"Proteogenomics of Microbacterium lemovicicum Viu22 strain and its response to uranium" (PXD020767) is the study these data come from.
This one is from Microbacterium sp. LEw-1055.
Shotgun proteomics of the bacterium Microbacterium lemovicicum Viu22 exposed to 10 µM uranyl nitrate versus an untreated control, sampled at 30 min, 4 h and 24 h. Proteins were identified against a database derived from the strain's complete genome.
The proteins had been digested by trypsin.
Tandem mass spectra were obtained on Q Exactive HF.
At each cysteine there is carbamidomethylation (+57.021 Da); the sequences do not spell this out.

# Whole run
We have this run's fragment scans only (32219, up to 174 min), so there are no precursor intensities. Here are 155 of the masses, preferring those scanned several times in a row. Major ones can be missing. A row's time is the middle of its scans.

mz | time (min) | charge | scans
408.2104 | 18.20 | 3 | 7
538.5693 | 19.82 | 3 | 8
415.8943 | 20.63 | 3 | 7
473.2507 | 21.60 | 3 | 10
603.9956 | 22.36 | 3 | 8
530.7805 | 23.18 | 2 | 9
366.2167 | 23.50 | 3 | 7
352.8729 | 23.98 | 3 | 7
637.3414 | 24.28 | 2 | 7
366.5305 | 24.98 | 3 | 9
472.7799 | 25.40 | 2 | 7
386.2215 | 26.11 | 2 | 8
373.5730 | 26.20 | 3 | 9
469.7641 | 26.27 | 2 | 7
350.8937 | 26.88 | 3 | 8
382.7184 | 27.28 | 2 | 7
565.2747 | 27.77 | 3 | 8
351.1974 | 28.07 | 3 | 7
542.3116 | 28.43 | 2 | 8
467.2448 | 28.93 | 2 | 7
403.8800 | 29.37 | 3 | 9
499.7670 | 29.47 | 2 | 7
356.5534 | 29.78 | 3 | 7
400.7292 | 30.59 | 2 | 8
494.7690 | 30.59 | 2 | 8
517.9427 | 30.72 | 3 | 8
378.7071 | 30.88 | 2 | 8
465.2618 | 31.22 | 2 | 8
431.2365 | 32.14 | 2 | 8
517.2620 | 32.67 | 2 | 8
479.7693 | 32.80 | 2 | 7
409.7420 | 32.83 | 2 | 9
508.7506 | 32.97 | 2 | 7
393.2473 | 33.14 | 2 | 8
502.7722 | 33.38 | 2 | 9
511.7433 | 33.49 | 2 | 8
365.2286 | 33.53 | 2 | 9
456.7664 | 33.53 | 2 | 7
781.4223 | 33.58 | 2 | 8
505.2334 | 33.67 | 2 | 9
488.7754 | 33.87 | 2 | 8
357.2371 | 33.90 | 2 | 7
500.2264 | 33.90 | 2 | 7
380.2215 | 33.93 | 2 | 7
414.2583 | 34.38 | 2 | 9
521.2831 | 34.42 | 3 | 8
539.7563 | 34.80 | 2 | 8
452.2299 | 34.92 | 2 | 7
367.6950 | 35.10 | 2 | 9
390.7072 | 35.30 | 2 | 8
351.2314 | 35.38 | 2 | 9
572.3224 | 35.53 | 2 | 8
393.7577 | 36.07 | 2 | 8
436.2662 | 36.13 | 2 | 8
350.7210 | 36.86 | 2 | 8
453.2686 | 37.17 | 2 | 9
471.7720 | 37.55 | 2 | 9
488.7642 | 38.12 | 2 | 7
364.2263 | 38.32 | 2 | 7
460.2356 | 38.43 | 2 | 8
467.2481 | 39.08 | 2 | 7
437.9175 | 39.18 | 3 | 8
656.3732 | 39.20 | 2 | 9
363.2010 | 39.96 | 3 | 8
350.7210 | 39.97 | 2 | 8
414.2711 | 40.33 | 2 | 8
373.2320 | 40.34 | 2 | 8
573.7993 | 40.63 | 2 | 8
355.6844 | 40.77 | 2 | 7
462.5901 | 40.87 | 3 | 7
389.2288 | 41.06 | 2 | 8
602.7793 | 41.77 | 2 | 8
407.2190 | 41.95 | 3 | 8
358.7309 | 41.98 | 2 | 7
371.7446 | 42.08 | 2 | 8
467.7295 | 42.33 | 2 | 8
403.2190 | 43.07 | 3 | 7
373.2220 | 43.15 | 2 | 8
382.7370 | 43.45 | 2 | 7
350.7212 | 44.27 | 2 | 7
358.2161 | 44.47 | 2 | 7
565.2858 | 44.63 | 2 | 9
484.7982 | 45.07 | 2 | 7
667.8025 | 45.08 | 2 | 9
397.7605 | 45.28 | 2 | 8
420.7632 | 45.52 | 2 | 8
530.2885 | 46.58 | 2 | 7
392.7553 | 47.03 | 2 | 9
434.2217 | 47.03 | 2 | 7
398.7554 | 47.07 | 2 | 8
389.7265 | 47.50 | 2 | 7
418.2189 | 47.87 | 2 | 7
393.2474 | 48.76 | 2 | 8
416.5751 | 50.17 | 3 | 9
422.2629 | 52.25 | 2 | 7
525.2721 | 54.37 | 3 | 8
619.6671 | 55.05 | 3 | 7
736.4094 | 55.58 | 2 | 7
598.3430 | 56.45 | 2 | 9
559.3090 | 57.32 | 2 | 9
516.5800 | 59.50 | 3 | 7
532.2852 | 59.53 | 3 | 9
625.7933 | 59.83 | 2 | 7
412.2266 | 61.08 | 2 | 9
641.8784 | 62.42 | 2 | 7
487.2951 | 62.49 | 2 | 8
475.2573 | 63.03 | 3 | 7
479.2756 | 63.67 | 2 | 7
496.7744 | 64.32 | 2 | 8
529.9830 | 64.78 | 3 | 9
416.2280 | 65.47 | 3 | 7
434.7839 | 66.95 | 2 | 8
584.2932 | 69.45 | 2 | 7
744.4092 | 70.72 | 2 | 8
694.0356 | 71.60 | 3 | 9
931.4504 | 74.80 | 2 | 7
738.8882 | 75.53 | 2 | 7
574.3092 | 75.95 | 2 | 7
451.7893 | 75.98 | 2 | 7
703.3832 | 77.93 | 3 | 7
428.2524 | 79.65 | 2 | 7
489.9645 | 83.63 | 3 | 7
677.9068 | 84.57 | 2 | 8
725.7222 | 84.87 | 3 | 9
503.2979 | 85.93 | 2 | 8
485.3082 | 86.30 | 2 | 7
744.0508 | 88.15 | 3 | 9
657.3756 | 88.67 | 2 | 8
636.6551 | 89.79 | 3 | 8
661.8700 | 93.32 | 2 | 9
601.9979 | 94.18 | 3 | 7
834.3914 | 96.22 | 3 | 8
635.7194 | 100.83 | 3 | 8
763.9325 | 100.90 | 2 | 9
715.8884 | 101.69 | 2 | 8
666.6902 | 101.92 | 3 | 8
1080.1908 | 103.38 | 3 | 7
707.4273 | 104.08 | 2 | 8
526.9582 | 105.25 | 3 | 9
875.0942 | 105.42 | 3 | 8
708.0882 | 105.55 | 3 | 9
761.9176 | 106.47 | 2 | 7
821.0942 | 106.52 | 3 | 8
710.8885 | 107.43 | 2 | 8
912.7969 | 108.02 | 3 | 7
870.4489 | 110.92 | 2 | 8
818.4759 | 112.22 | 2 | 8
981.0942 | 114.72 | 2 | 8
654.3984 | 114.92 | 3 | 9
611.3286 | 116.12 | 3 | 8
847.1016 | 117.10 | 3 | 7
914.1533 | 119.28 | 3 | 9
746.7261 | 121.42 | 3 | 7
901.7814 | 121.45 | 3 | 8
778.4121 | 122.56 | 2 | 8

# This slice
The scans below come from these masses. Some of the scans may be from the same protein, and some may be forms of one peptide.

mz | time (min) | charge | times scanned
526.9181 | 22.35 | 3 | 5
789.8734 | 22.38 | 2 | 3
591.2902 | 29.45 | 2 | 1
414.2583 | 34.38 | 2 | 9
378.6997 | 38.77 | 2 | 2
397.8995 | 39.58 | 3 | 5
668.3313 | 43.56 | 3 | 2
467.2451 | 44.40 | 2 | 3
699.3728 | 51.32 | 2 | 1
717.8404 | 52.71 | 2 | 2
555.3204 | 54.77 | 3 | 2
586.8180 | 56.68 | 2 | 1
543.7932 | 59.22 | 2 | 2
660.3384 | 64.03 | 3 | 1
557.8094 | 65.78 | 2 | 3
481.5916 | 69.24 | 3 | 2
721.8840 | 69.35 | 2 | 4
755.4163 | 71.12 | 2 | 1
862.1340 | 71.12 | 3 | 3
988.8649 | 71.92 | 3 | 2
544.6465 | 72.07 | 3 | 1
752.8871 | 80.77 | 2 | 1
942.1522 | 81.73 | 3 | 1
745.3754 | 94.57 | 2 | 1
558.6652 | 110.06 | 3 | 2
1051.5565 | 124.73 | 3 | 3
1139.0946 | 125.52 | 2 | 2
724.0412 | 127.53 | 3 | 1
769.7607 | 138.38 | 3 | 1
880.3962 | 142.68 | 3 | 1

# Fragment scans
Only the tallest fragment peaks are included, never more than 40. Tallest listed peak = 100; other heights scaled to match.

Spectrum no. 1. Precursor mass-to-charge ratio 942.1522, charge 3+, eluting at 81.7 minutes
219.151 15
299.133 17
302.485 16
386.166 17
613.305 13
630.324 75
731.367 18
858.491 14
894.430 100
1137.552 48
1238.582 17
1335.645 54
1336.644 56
Shortlist:
1. TDKTTVLVFVSPSNPTGSVYTPEQTR (prob. 90%)
What each peak is:
299.133  int PSN
386.166  int SPSN
630.324  y5
731.367  y6
858.491  b8
894.430  y7
1137.552  y10
1335.645  y12
1336.644  y12 13C

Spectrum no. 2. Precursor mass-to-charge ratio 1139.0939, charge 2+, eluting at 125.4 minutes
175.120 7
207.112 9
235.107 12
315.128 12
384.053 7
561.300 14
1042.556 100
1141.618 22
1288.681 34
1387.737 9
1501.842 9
Shortlist:
1. AYLDAGADLVFVPGVLDADVTR (prob. 90%)
What each peak is:
175.120  y1
207.112  a2
235.107  b2
315.128  int DAGA
561.300  y5
1042.556  y10
1141.618  y11
1288.681  y12
1387.737  y13

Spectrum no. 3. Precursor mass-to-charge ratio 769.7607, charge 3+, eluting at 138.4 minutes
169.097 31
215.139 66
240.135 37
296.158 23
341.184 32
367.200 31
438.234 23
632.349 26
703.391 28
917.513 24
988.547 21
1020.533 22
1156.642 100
Shortlist:
1. ELAAALPDGVTLPAATLAWIASR (prob. 60%)
What each peak is:
169.097  int PA
215.139  a2
240.135  int PAA
296.158  b3-H2O
367.200  b4-H2O
438.234  b5-H2O
632.349  y5
703.391  y6
917.513  y8
988.547  y9
1020.533  b11-H2O
1156.642  y11

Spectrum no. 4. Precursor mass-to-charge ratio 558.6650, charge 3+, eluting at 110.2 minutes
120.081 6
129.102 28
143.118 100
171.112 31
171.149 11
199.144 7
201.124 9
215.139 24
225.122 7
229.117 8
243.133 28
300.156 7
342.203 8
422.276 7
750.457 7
Shortlist:
1. AVELVVEALAGTVFKK (prob. 90%)
What each peak is:
120.081  imm(F)
129.102  y1-H2O
143.118  a2
171.112  b2
171.149  int VV-CO
199.144  int VV
201.124  int TV
215.139  int EL-CO
225.122  int EL-H2O
229.117  int VE
243.133  int EL
300.156  b3
342.203  int VEL
422.276  y3
750.457  y7

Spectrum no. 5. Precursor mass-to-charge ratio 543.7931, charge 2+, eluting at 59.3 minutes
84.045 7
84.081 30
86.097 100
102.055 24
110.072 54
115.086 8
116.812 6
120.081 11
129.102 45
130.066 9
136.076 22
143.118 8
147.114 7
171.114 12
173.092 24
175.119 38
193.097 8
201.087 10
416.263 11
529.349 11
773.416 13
Shortlist:
1. AEIDEIGLAR (prob. 99%)
What each peak is:
84.045  imm(E-H2O)
86.097  imm(L/I)
102.055  imm(E)
143.118  int IG-CO
171.114  int IG
173.092  a2
175.119  y1
201.087  b2
416.263  y4
529.349  y5
773.416  y7

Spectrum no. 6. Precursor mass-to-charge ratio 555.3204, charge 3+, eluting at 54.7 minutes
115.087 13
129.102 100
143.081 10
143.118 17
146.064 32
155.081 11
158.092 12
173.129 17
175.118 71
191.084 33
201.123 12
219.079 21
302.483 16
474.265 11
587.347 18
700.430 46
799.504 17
Shortlist:
1. KAAGIASEHVLLGLER (prob. 90%)
What each peak is:
158.092  y1-NH3
175.118  y1
474.265  y4
587.347  y5
700.430  y6
799.504  y7

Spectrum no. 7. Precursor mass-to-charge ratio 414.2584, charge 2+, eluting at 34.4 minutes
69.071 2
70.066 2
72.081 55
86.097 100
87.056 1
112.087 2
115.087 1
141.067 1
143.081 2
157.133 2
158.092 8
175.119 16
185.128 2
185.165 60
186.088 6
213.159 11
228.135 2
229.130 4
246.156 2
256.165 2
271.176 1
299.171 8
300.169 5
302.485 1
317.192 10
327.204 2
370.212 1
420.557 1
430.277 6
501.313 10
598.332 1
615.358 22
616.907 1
Shortlist:
1. VINALAAR (prob. 99%)
What each peak is:
72.081  imm(V)
86.097  imm(L/I)
87.056  imm(N)
112.087  imm(R-NH3)
115.087  int AA-CO
143.081  int AA
157.133  int AL-CO
158.092  y1-NH3
175.119  y1
185.128  int AL
185.165  a2
186.088  int NA
213.159  b2
228.135  int IN
229.130  y2-NH3
246.156  y2
256.165  int ALA
299.171  int INA
300.169  y3-NH3
317.192  y3
327.204  b3
430.277  y4
501.313  y5
598.332  y6-NH3
615.358  y6

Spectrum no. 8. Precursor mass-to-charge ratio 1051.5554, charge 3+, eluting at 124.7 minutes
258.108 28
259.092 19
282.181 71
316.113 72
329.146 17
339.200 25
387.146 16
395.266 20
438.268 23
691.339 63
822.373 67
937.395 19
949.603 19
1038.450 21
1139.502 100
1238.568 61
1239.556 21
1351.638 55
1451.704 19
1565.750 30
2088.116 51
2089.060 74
Shortlist:
1. AAGEELGPLAGVPLAIKDVLVTTDMPSTSGSR (prob. 90%)
What each peak is:
258.108  int AGE
259.092  int EE
282.181  int PLA
316.113  int GEE
329.146  b4
339.200  int GPLA
395.266  int PLAI
438.268  int PLAGV
691.339  y7
822.373  y8
937.395  y9
1038.450  y10
1139.502  y11
1238.568  y12
1351.638  y13
1565.750  y15
2088.116  y20

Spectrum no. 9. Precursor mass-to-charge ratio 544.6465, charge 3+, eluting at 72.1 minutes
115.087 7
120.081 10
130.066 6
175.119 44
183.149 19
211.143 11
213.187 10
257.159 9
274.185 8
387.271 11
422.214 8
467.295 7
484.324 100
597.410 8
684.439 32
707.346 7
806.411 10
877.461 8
Shortlist:
1. VNAHLGVDAASLPLVR (prob. 99%)
What each peak is:
175.119  y1
183.149  int LP-CO
211.143  int LP
257.159  a3
274.185  y2
387.271  y3
422.214  b4
467.295  y4-NH3
484.324  y4
597.410  y5
684.439  y6
806.411  b8
877.461  b9

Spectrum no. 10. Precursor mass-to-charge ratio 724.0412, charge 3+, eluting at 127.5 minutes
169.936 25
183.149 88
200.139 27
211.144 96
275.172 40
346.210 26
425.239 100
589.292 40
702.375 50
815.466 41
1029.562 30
Shortlist:
1. QVDAETGMPLVDVILDQAGAK (prob. 90%)
What each peak is:
183.149  int PL-CO
200.139  a2
211.144  int PL
275.172  y3
346.210  y4
425.239  int PLVD
589.292  y6
702.375  y7
815.466  y8
1029.562  y10

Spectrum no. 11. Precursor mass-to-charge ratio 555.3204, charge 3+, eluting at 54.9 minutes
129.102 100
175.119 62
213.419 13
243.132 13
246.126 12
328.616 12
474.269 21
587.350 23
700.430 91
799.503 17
The same precursor as scan 6 and at about the same time. The peaks in common include scan 6's y1, y4, y5, y6 and y7.
Shortlist:
1. KAAGIASEHVLLGLER (prob. 90%)
What each peak is:
175.119  y1
243.132  int LE
474.269  y4
587.350  y5
700.430  y6
799.503  y7

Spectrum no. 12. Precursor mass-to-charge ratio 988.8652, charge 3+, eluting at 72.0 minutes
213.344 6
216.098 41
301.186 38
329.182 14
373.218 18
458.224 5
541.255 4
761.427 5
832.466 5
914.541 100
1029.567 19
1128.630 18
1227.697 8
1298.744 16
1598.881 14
Shortlist:
1. TGGIETFEAPIHISNVAVVDPSTKKPTR (prob. 90%)
What each peak is:
216.098  b3
301.186  a4
329.182  b4
373.218  y3
458.224  b5
541.255  b6-H2O
914.541  y8
1029.567  y9
1128.630  y10
1227.697  y11
1298.744  y12
1598.881  y15

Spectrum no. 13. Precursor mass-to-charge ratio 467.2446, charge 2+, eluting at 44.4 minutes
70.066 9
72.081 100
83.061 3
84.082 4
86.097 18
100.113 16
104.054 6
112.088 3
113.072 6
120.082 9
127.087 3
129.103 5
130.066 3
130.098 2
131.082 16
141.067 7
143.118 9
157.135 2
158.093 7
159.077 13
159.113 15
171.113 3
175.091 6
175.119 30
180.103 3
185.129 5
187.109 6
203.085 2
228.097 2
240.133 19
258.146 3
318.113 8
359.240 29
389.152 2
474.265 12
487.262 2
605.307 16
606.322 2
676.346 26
Shortlist:
1. ASVAMDALR (prob. 99%)
What each peak is:
72.081  imm(V)
86.097  imm(L/I)
104.054  imm(M)
112.088  imm(R-NH3)
131.082  a2
141.067  b2-H2O
143.118  int VA-CO
157.135  int AL-CO
158.093  y1-NH3
159.077  b2
159.113  int SV-CO
171.113  int VA
175.091  int AM-CO
175.119  y1
185.129  int AL
187.109  int SV
203.085  int AM
240.133  b3-H2O
258.146  b3
318.113  int AMD
359.240  y3
474.265  y4
605.307  y5
676.346  y6

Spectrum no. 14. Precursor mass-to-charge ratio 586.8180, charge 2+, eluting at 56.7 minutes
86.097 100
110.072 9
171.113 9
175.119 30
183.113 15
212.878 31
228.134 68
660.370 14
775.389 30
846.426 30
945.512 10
Shortlist:
1. LNVADAATLER (prob. 99%)
What each peak is:
86.097  imm(L/I)
171.113  int VA
175.119  y1
228.134  b2
660.370  y6
775.389  y7
846.426  y8
945.512  y9

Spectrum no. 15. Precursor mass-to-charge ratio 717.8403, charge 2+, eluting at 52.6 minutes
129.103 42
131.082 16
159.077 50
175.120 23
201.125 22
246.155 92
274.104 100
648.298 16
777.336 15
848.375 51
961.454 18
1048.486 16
Shortlist:
1. SADLSLAESEADAR (prob. 99%)
What each peak is:
131.082  a2
159.077  b2
175.120  y1
201.125  int LS
246.155  y2
274.104  b3
648.298  y6
777.336  y7
848.375  y8
961.454  y9
1048.486  y10

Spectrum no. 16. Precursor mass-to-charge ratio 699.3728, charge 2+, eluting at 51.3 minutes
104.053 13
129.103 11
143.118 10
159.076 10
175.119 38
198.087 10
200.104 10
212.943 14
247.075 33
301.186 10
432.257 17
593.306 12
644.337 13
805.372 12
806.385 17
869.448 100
Shortlist:
1. ASGITVPQPDGTVR (prob. 90%)
What each peak is:
159.076  b2
175.119  y1
198.087  b3-H2O
432.257  y4
644.337  y6
869.448  y8

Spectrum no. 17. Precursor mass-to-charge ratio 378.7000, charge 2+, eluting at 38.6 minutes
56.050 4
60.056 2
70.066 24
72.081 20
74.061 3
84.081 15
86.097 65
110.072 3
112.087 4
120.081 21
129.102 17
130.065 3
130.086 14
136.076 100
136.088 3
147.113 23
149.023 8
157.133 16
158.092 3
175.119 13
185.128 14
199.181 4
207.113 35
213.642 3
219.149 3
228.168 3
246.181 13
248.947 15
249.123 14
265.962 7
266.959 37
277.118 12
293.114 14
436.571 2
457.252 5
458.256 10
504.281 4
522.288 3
Shortlist: none found

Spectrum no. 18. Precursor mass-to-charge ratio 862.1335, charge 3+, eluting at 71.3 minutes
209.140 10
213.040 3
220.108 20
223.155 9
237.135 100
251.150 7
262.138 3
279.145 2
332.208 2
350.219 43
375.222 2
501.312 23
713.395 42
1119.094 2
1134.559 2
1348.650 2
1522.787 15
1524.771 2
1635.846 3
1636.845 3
Shortlist:
1. VHLPDVTSRPVAVVGTGADPDAAALR (prob. 60%)
What each peak is:
209.140  a2
223.155  int HL-CO
237.135  b2
251.150  int HL
332.208  b3-H2O
350.219  b3
501.312  y5
713.395  y7

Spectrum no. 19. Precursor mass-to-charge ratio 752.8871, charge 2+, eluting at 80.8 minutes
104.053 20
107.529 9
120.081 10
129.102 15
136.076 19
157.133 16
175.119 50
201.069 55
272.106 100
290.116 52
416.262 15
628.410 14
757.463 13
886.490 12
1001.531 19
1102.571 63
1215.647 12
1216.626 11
Shortlist:
1. MSALTDEELVQLR (prob. 99%)
What each peak is:
104.053  imm(M)
175.119  y1
201.069  b2-H2O
272.106  b3-H2O
290.116  b3
416.262  y3
628.410  y5
757.463  y6
886.490  y7
1001.531  y8
1102.571  y9
1215.647  y10

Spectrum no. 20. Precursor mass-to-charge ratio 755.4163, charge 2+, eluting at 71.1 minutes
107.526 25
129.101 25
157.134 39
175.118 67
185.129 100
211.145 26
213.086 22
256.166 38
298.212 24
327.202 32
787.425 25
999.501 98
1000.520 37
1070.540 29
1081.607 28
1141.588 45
Shortlist:
1. ALLAAAPDLETTPAR (prob. 99%)
What each peak is:
157.134  a2
175.118  y1
185.129  b2
213.086  int PD
256.166  int LAA
298.212  b3
327.202  int LAAA
787.425  y7
999.501  y9
1070.540  y10
1141.588  y11

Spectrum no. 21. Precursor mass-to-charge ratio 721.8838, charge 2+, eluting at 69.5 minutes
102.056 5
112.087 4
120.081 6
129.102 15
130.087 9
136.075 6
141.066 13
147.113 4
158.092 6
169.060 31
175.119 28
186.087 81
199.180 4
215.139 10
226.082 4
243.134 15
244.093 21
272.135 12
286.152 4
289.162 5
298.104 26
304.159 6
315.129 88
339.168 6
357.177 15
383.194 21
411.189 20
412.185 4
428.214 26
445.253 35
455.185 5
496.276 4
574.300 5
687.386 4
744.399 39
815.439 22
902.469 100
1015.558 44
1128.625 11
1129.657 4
Shortlist:
1. ANELISAGLEGVNR (prob. 99%)
What each peak is:
102.056  imm(E)
112.087  imm(R-NH3)
158.092  a2
169.060  b2-NH3
175.119  y1
186.087  b2
215.139  int EL-CO
226.082  int NE-H2O
243.134  int EL
244.093  int NE
272.135  y2-NH3
289.162  y2
298.104  b3-NH3
315.129  b3
339.168  int NEL-H2O
357.177  int NEL
411.189  b4-NH3
428.214  b4
445.253  y4
574.300  y5
687.386  y6
744.399  y7
815.439  y8
902.469  y9
1015.558  y10
1128.625  y11

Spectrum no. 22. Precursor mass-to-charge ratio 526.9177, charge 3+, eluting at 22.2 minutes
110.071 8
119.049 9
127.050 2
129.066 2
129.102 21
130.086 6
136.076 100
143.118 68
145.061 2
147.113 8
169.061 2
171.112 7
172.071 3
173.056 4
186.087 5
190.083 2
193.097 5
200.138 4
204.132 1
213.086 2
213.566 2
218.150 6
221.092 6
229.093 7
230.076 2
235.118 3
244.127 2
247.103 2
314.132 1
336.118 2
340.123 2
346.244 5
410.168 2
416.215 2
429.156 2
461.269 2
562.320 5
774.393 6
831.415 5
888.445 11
Shortlist:
1. GLYGDGQGGPDTDKAK (prob. 99%)
What each peak is:
129.102  y1-H2O
130.086  y1-NH3
136.076  imm(Y)
143.118  a2
145.061  int GD-CO
147.113  y1
171.112  b2
173.056  int GD
186.087  int GQ
193.097  int YG-CO
200.138  y2-H2O
213.086  int PD
218.150  y2
221.092  int YG
230.076  int GDG
244.127  int DK
314.132  int PDT
336.118  int YGD
346.244  y3
416.215  y8 2+
461.269  y4
562.320  y5
774.393  y7
831.415  y8
888.445  y9

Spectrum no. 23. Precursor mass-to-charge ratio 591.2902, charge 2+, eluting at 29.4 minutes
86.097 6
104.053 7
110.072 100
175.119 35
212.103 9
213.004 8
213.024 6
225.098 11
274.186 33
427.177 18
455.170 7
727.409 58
Shortlist:
1. MADHPNIEVR (prob. 90%)
What each peak is:
86.097  imm(L/I)
104.053  imm(M)
110.072  imm(H)
175.119  y1
212.103  int PN
274.186  y2
427.177  a4
455.170  b4
727.409  y6

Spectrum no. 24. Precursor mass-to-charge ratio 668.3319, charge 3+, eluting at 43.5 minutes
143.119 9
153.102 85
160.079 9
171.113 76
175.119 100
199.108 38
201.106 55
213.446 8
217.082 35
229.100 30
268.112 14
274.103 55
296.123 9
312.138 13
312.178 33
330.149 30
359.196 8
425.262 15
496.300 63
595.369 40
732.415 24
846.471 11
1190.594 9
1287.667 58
Shortlist:
1. TPMTDGLPSEQNHVALHR (prob. 99%)
What each peak is:
171.113  a2
175.119  y1
199.108  b2
201.106  int PM-CO
217.082  int TD
229.100  int PM
274.103  int TDG
312.138  b3-H2O
312.178  y2
330.149  b3
425.262  y3
496.300  y4
595.369  y5
846.471  y7
1190.594  y10
1287.667  y11

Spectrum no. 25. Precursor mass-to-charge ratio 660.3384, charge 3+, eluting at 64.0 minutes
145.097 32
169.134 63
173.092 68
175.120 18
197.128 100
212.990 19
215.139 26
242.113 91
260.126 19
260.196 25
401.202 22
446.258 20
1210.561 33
Shortlist:
1. TASVPVITPDMAAAHAEAAR (prob. 60%)
What each peak is:
145.097  a2
169.134  int VP-CO
173.092  b2
175.120  y1
197.128  int VP
215.139  int IT
242.113  b3-H2O
260.126  b3
1210.561  y12

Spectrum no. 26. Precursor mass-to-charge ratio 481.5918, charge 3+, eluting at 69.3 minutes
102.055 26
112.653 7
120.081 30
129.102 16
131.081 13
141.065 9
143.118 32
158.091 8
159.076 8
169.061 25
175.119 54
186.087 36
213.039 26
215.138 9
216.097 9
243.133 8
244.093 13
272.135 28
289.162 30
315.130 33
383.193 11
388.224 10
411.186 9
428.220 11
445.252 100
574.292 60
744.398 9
Same neutral mass as scan 21, in a different charge state and at about the same time. The peaks in common include scan 21's b2, b3, b4, y1, y2, y4, y5 and y7.
Shortlist:
1. ANELISAGLEGVNR (prob. 99%)
What each peak is:
102.055  imm(E)
131.081  int SA-CO
141.065  int SA-H2O
158.091  a2
159.076  int SA
169.061  b2-NH3
175.119  y1
186.087  b2
215.138  int EL-CO
216.097  int SAG
243.133  int EL
244.093  int NE
272.135  y2-NH3
289.162  y2
315.130  b3
388.224  y3
411.186  b4-NH3
428.220  b4
445.252  y4
574.292  y5
744.398  y7

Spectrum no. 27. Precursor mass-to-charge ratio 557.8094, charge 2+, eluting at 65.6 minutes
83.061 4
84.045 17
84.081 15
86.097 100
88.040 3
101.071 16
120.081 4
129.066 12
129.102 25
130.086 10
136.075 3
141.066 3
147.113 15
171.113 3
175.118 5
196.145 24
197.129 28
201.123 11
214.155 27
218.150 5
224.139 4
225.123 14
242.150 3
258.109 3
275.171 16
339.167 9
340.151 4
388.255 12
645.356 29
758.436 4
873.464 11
Shortlist:
1. QLDLGAELGAK (prob. 99%)
What each peak is:
84.045  imm(E-H2O)
84.081  imm(K-NH3)
86.097  imm(L/I)
88.040  imm(D)
101.071  a1
129.066  int GA
129.102  y1-H2O
130.086  y1-NH3
147.113  y1
171.113  int LG
201.123  y2-NH3
214.155  a2
218.150  y2
224.139  b2-H2O
225.123  b2-NH3
242.150  b2
258.109  int GAE
275.171  y3
339.167  b3-H2O
340.151  b3-NH3
388.255  y4
645.356  y7
758.436  y8
873.464  y9

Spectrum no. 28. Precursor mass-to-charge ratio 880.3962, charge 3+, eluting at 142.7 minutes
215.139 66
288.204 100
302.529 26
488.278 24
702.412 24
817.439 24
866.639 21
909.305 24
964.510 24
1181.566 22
Shortlist:
1. ELPEPDDDFAQMASEFDTIAELR (prob. 60%)
Protein: a variant or close relative of Trigger factor (tig, A0AAD3X5Z6, Microbacterium maritypicum), if the peptide is right
What each peak is:
215.139  a2
288.204  y2
488.278  y4
702.412  y6
817.439  y7
964.510  y8

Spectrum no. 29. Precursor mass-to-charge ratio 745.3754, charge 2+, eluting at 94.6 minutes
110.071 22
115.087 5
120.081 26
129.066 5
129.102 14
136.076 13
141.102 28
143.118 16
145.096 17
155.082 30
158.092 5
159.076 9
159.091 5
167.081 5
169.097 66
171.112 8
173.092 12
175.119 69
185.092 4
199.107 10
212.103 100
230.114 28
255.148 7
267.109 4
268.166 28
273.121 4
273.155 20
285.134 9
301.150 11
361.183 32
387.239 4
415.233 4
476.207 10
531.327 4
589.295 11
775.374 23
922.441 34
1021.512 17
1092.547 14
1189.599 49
Shortlist:
1. ATGAPAVFWLDADR (prob. 99%)
What each peak is:
120.081  imm(F)
129.066  int GA
141.102  int AP-CO
143.118  int AV-CO
145.096  a2
155.082  b2-H2O
158.092  y1-NH3
159.076  int TG
159.091  imm(W)
169.097  int AP
171.112  int AV
173.092  b2
175.119  y1
212.103  b3-H2O
230.114  b3
268.166  int PAV
273.121  y2-NH3
273.155  a4
301.150  b4
361.183  y3
415.233  int PAVF
476.207  y4
589.295  y5
775.374  y6
922.441  y7
1021.512  y8
1092.547  y9
1189.599  y10

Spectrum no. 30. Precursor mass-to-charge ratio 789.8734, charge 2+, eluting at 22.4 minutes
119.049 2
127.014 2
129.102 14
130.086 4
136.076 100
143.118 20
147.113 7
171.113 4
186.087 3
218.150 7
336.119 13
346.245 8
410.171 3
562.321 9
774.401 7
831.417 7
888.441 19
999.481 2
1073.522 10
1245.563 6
The same neutral mass as scan 22, at another charge and at about the same time. The peaks in common include that scan's b2, y1, y2, y3, y5, y7, y8 and y9.
Shortlist:
1. GLYGDGQGGPDTDKAK (prob. 99%)
What each peak is:
129.102  y1-H2O
130.086  y1-NH3
136.076  imm(Y)
143.118  a2
147.113  y1
171.113  b2
186.087  int GQ
218.150  y2
336.119  int YGD
346.245  y3
562.321  y5
774.401  y7
831.417  y8
888.441  y9
999.481  y10-NH3
1073.522  y11
1245.563  y13

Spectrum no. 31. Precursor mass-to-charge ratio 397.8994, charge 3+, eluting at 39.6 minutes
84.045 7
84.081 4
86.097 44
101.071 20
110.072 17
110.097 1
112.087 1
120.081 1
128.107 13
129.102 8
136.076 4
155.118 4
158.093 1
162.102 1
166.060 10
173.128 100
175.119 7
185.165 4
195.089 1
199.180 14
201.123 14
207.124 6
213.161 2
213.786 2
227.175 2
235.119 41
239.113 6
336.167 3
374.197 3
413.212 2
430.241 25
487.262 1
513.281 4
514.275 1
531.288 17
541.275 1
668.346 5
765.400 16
Shortlist:
1. TVLLPHTPGTR (prob. 99%)
What each peak is:
86.097  imm(L/I)
110.072  imm(H)
112.087  imm(R-NH3)
158.093  y1-NH3
173.128  a2
175.119  y1
185.165  int VL-CO
199.180  int LL-CO
201.123  b2
207.124  int PH-CO
213.161  int VL
227.175  int LL
235.119  int PH
239.113  int HT
336.167  int PHT
374.197  y7-H2O 2+
413.212  y4-NH3
430.241  y4
513.281  y5-H2O
531.288  y5
668.346  y6
765.400  y7

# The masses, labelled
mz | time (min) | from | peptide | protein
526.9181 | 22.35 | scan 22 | GLYGDGQGGPDTDKAK | -
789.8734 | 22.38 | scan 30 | GLYGDGQGGPDTDKAK | -
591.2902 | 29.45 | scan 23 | MADHPNIEVR | -
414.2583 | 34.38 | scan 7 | VINALAAR | -
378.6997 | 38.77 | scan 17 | not assigned | -
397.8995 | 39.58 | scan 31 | TVLLPHTPGTR | -
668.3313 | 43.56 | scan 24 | TPMTDGLPSEQNHVALHR | -
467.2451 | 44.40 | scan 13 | ASVAMDALR | -
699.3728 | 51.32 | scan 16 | ASGITVPQPDGTVR | -
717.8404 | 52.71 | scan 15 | SADLSLAESEADAR | -
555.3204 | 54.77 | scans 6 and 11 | KAAGIASEHVLLGLER | -
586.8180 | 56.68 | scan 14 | LNVADAATLER | -
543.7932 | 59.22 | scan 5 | AEIDEIGLAR | -
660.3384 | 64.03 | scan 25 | TASVPVITPDMAAAHAEAAR (uncertain) | -
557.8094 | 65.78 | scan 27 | QLDLGAELGAK | -
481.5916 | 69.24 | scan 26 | ANELISAGLEGVNR | -
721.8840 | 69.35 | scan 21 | ANELISAGLEGVNR | -
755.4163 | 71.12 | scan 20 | ALLAAAPDLETTPAR | -
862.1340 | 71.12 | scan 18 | VHLPDVTSRPVAVVGTGADPDAAALR (uncertain) | -
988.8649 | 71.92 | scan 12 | TGGIETFEAPIHISNVAVVDPSTKKPTR | -
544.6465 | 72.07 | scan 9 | VNAHLGVDAASLPLVR | -
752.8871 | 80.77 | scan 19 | MSALTDEELVQLR | -
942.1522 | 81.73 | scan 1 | TDKTTVLVFVSPSNPTGSVYTPEQTR | -
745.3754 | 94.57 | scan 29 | ATGAPAVFWLDADR | -
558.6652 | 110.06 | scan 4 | AVELVVEALAGTVFKK | -
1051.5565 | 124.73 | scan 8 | AAGEELGPLAGVPLAIKDVLVTTDMPSTSGSR | -
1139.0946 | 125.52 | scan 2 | AYLDAGADLVFVPGVLDADVTR | -
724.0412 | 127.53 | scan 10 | QVDAETGMPLVDVILDQAGAK | -
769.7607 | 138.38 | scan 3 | ELAAALPDGVTLPAATLAWIASR (uncertain) | -
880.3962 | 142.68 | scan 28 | ELPEPDDDFAQMASEFDTIAELR (uncertain) | a variant or close relative of tig, if the peptide is right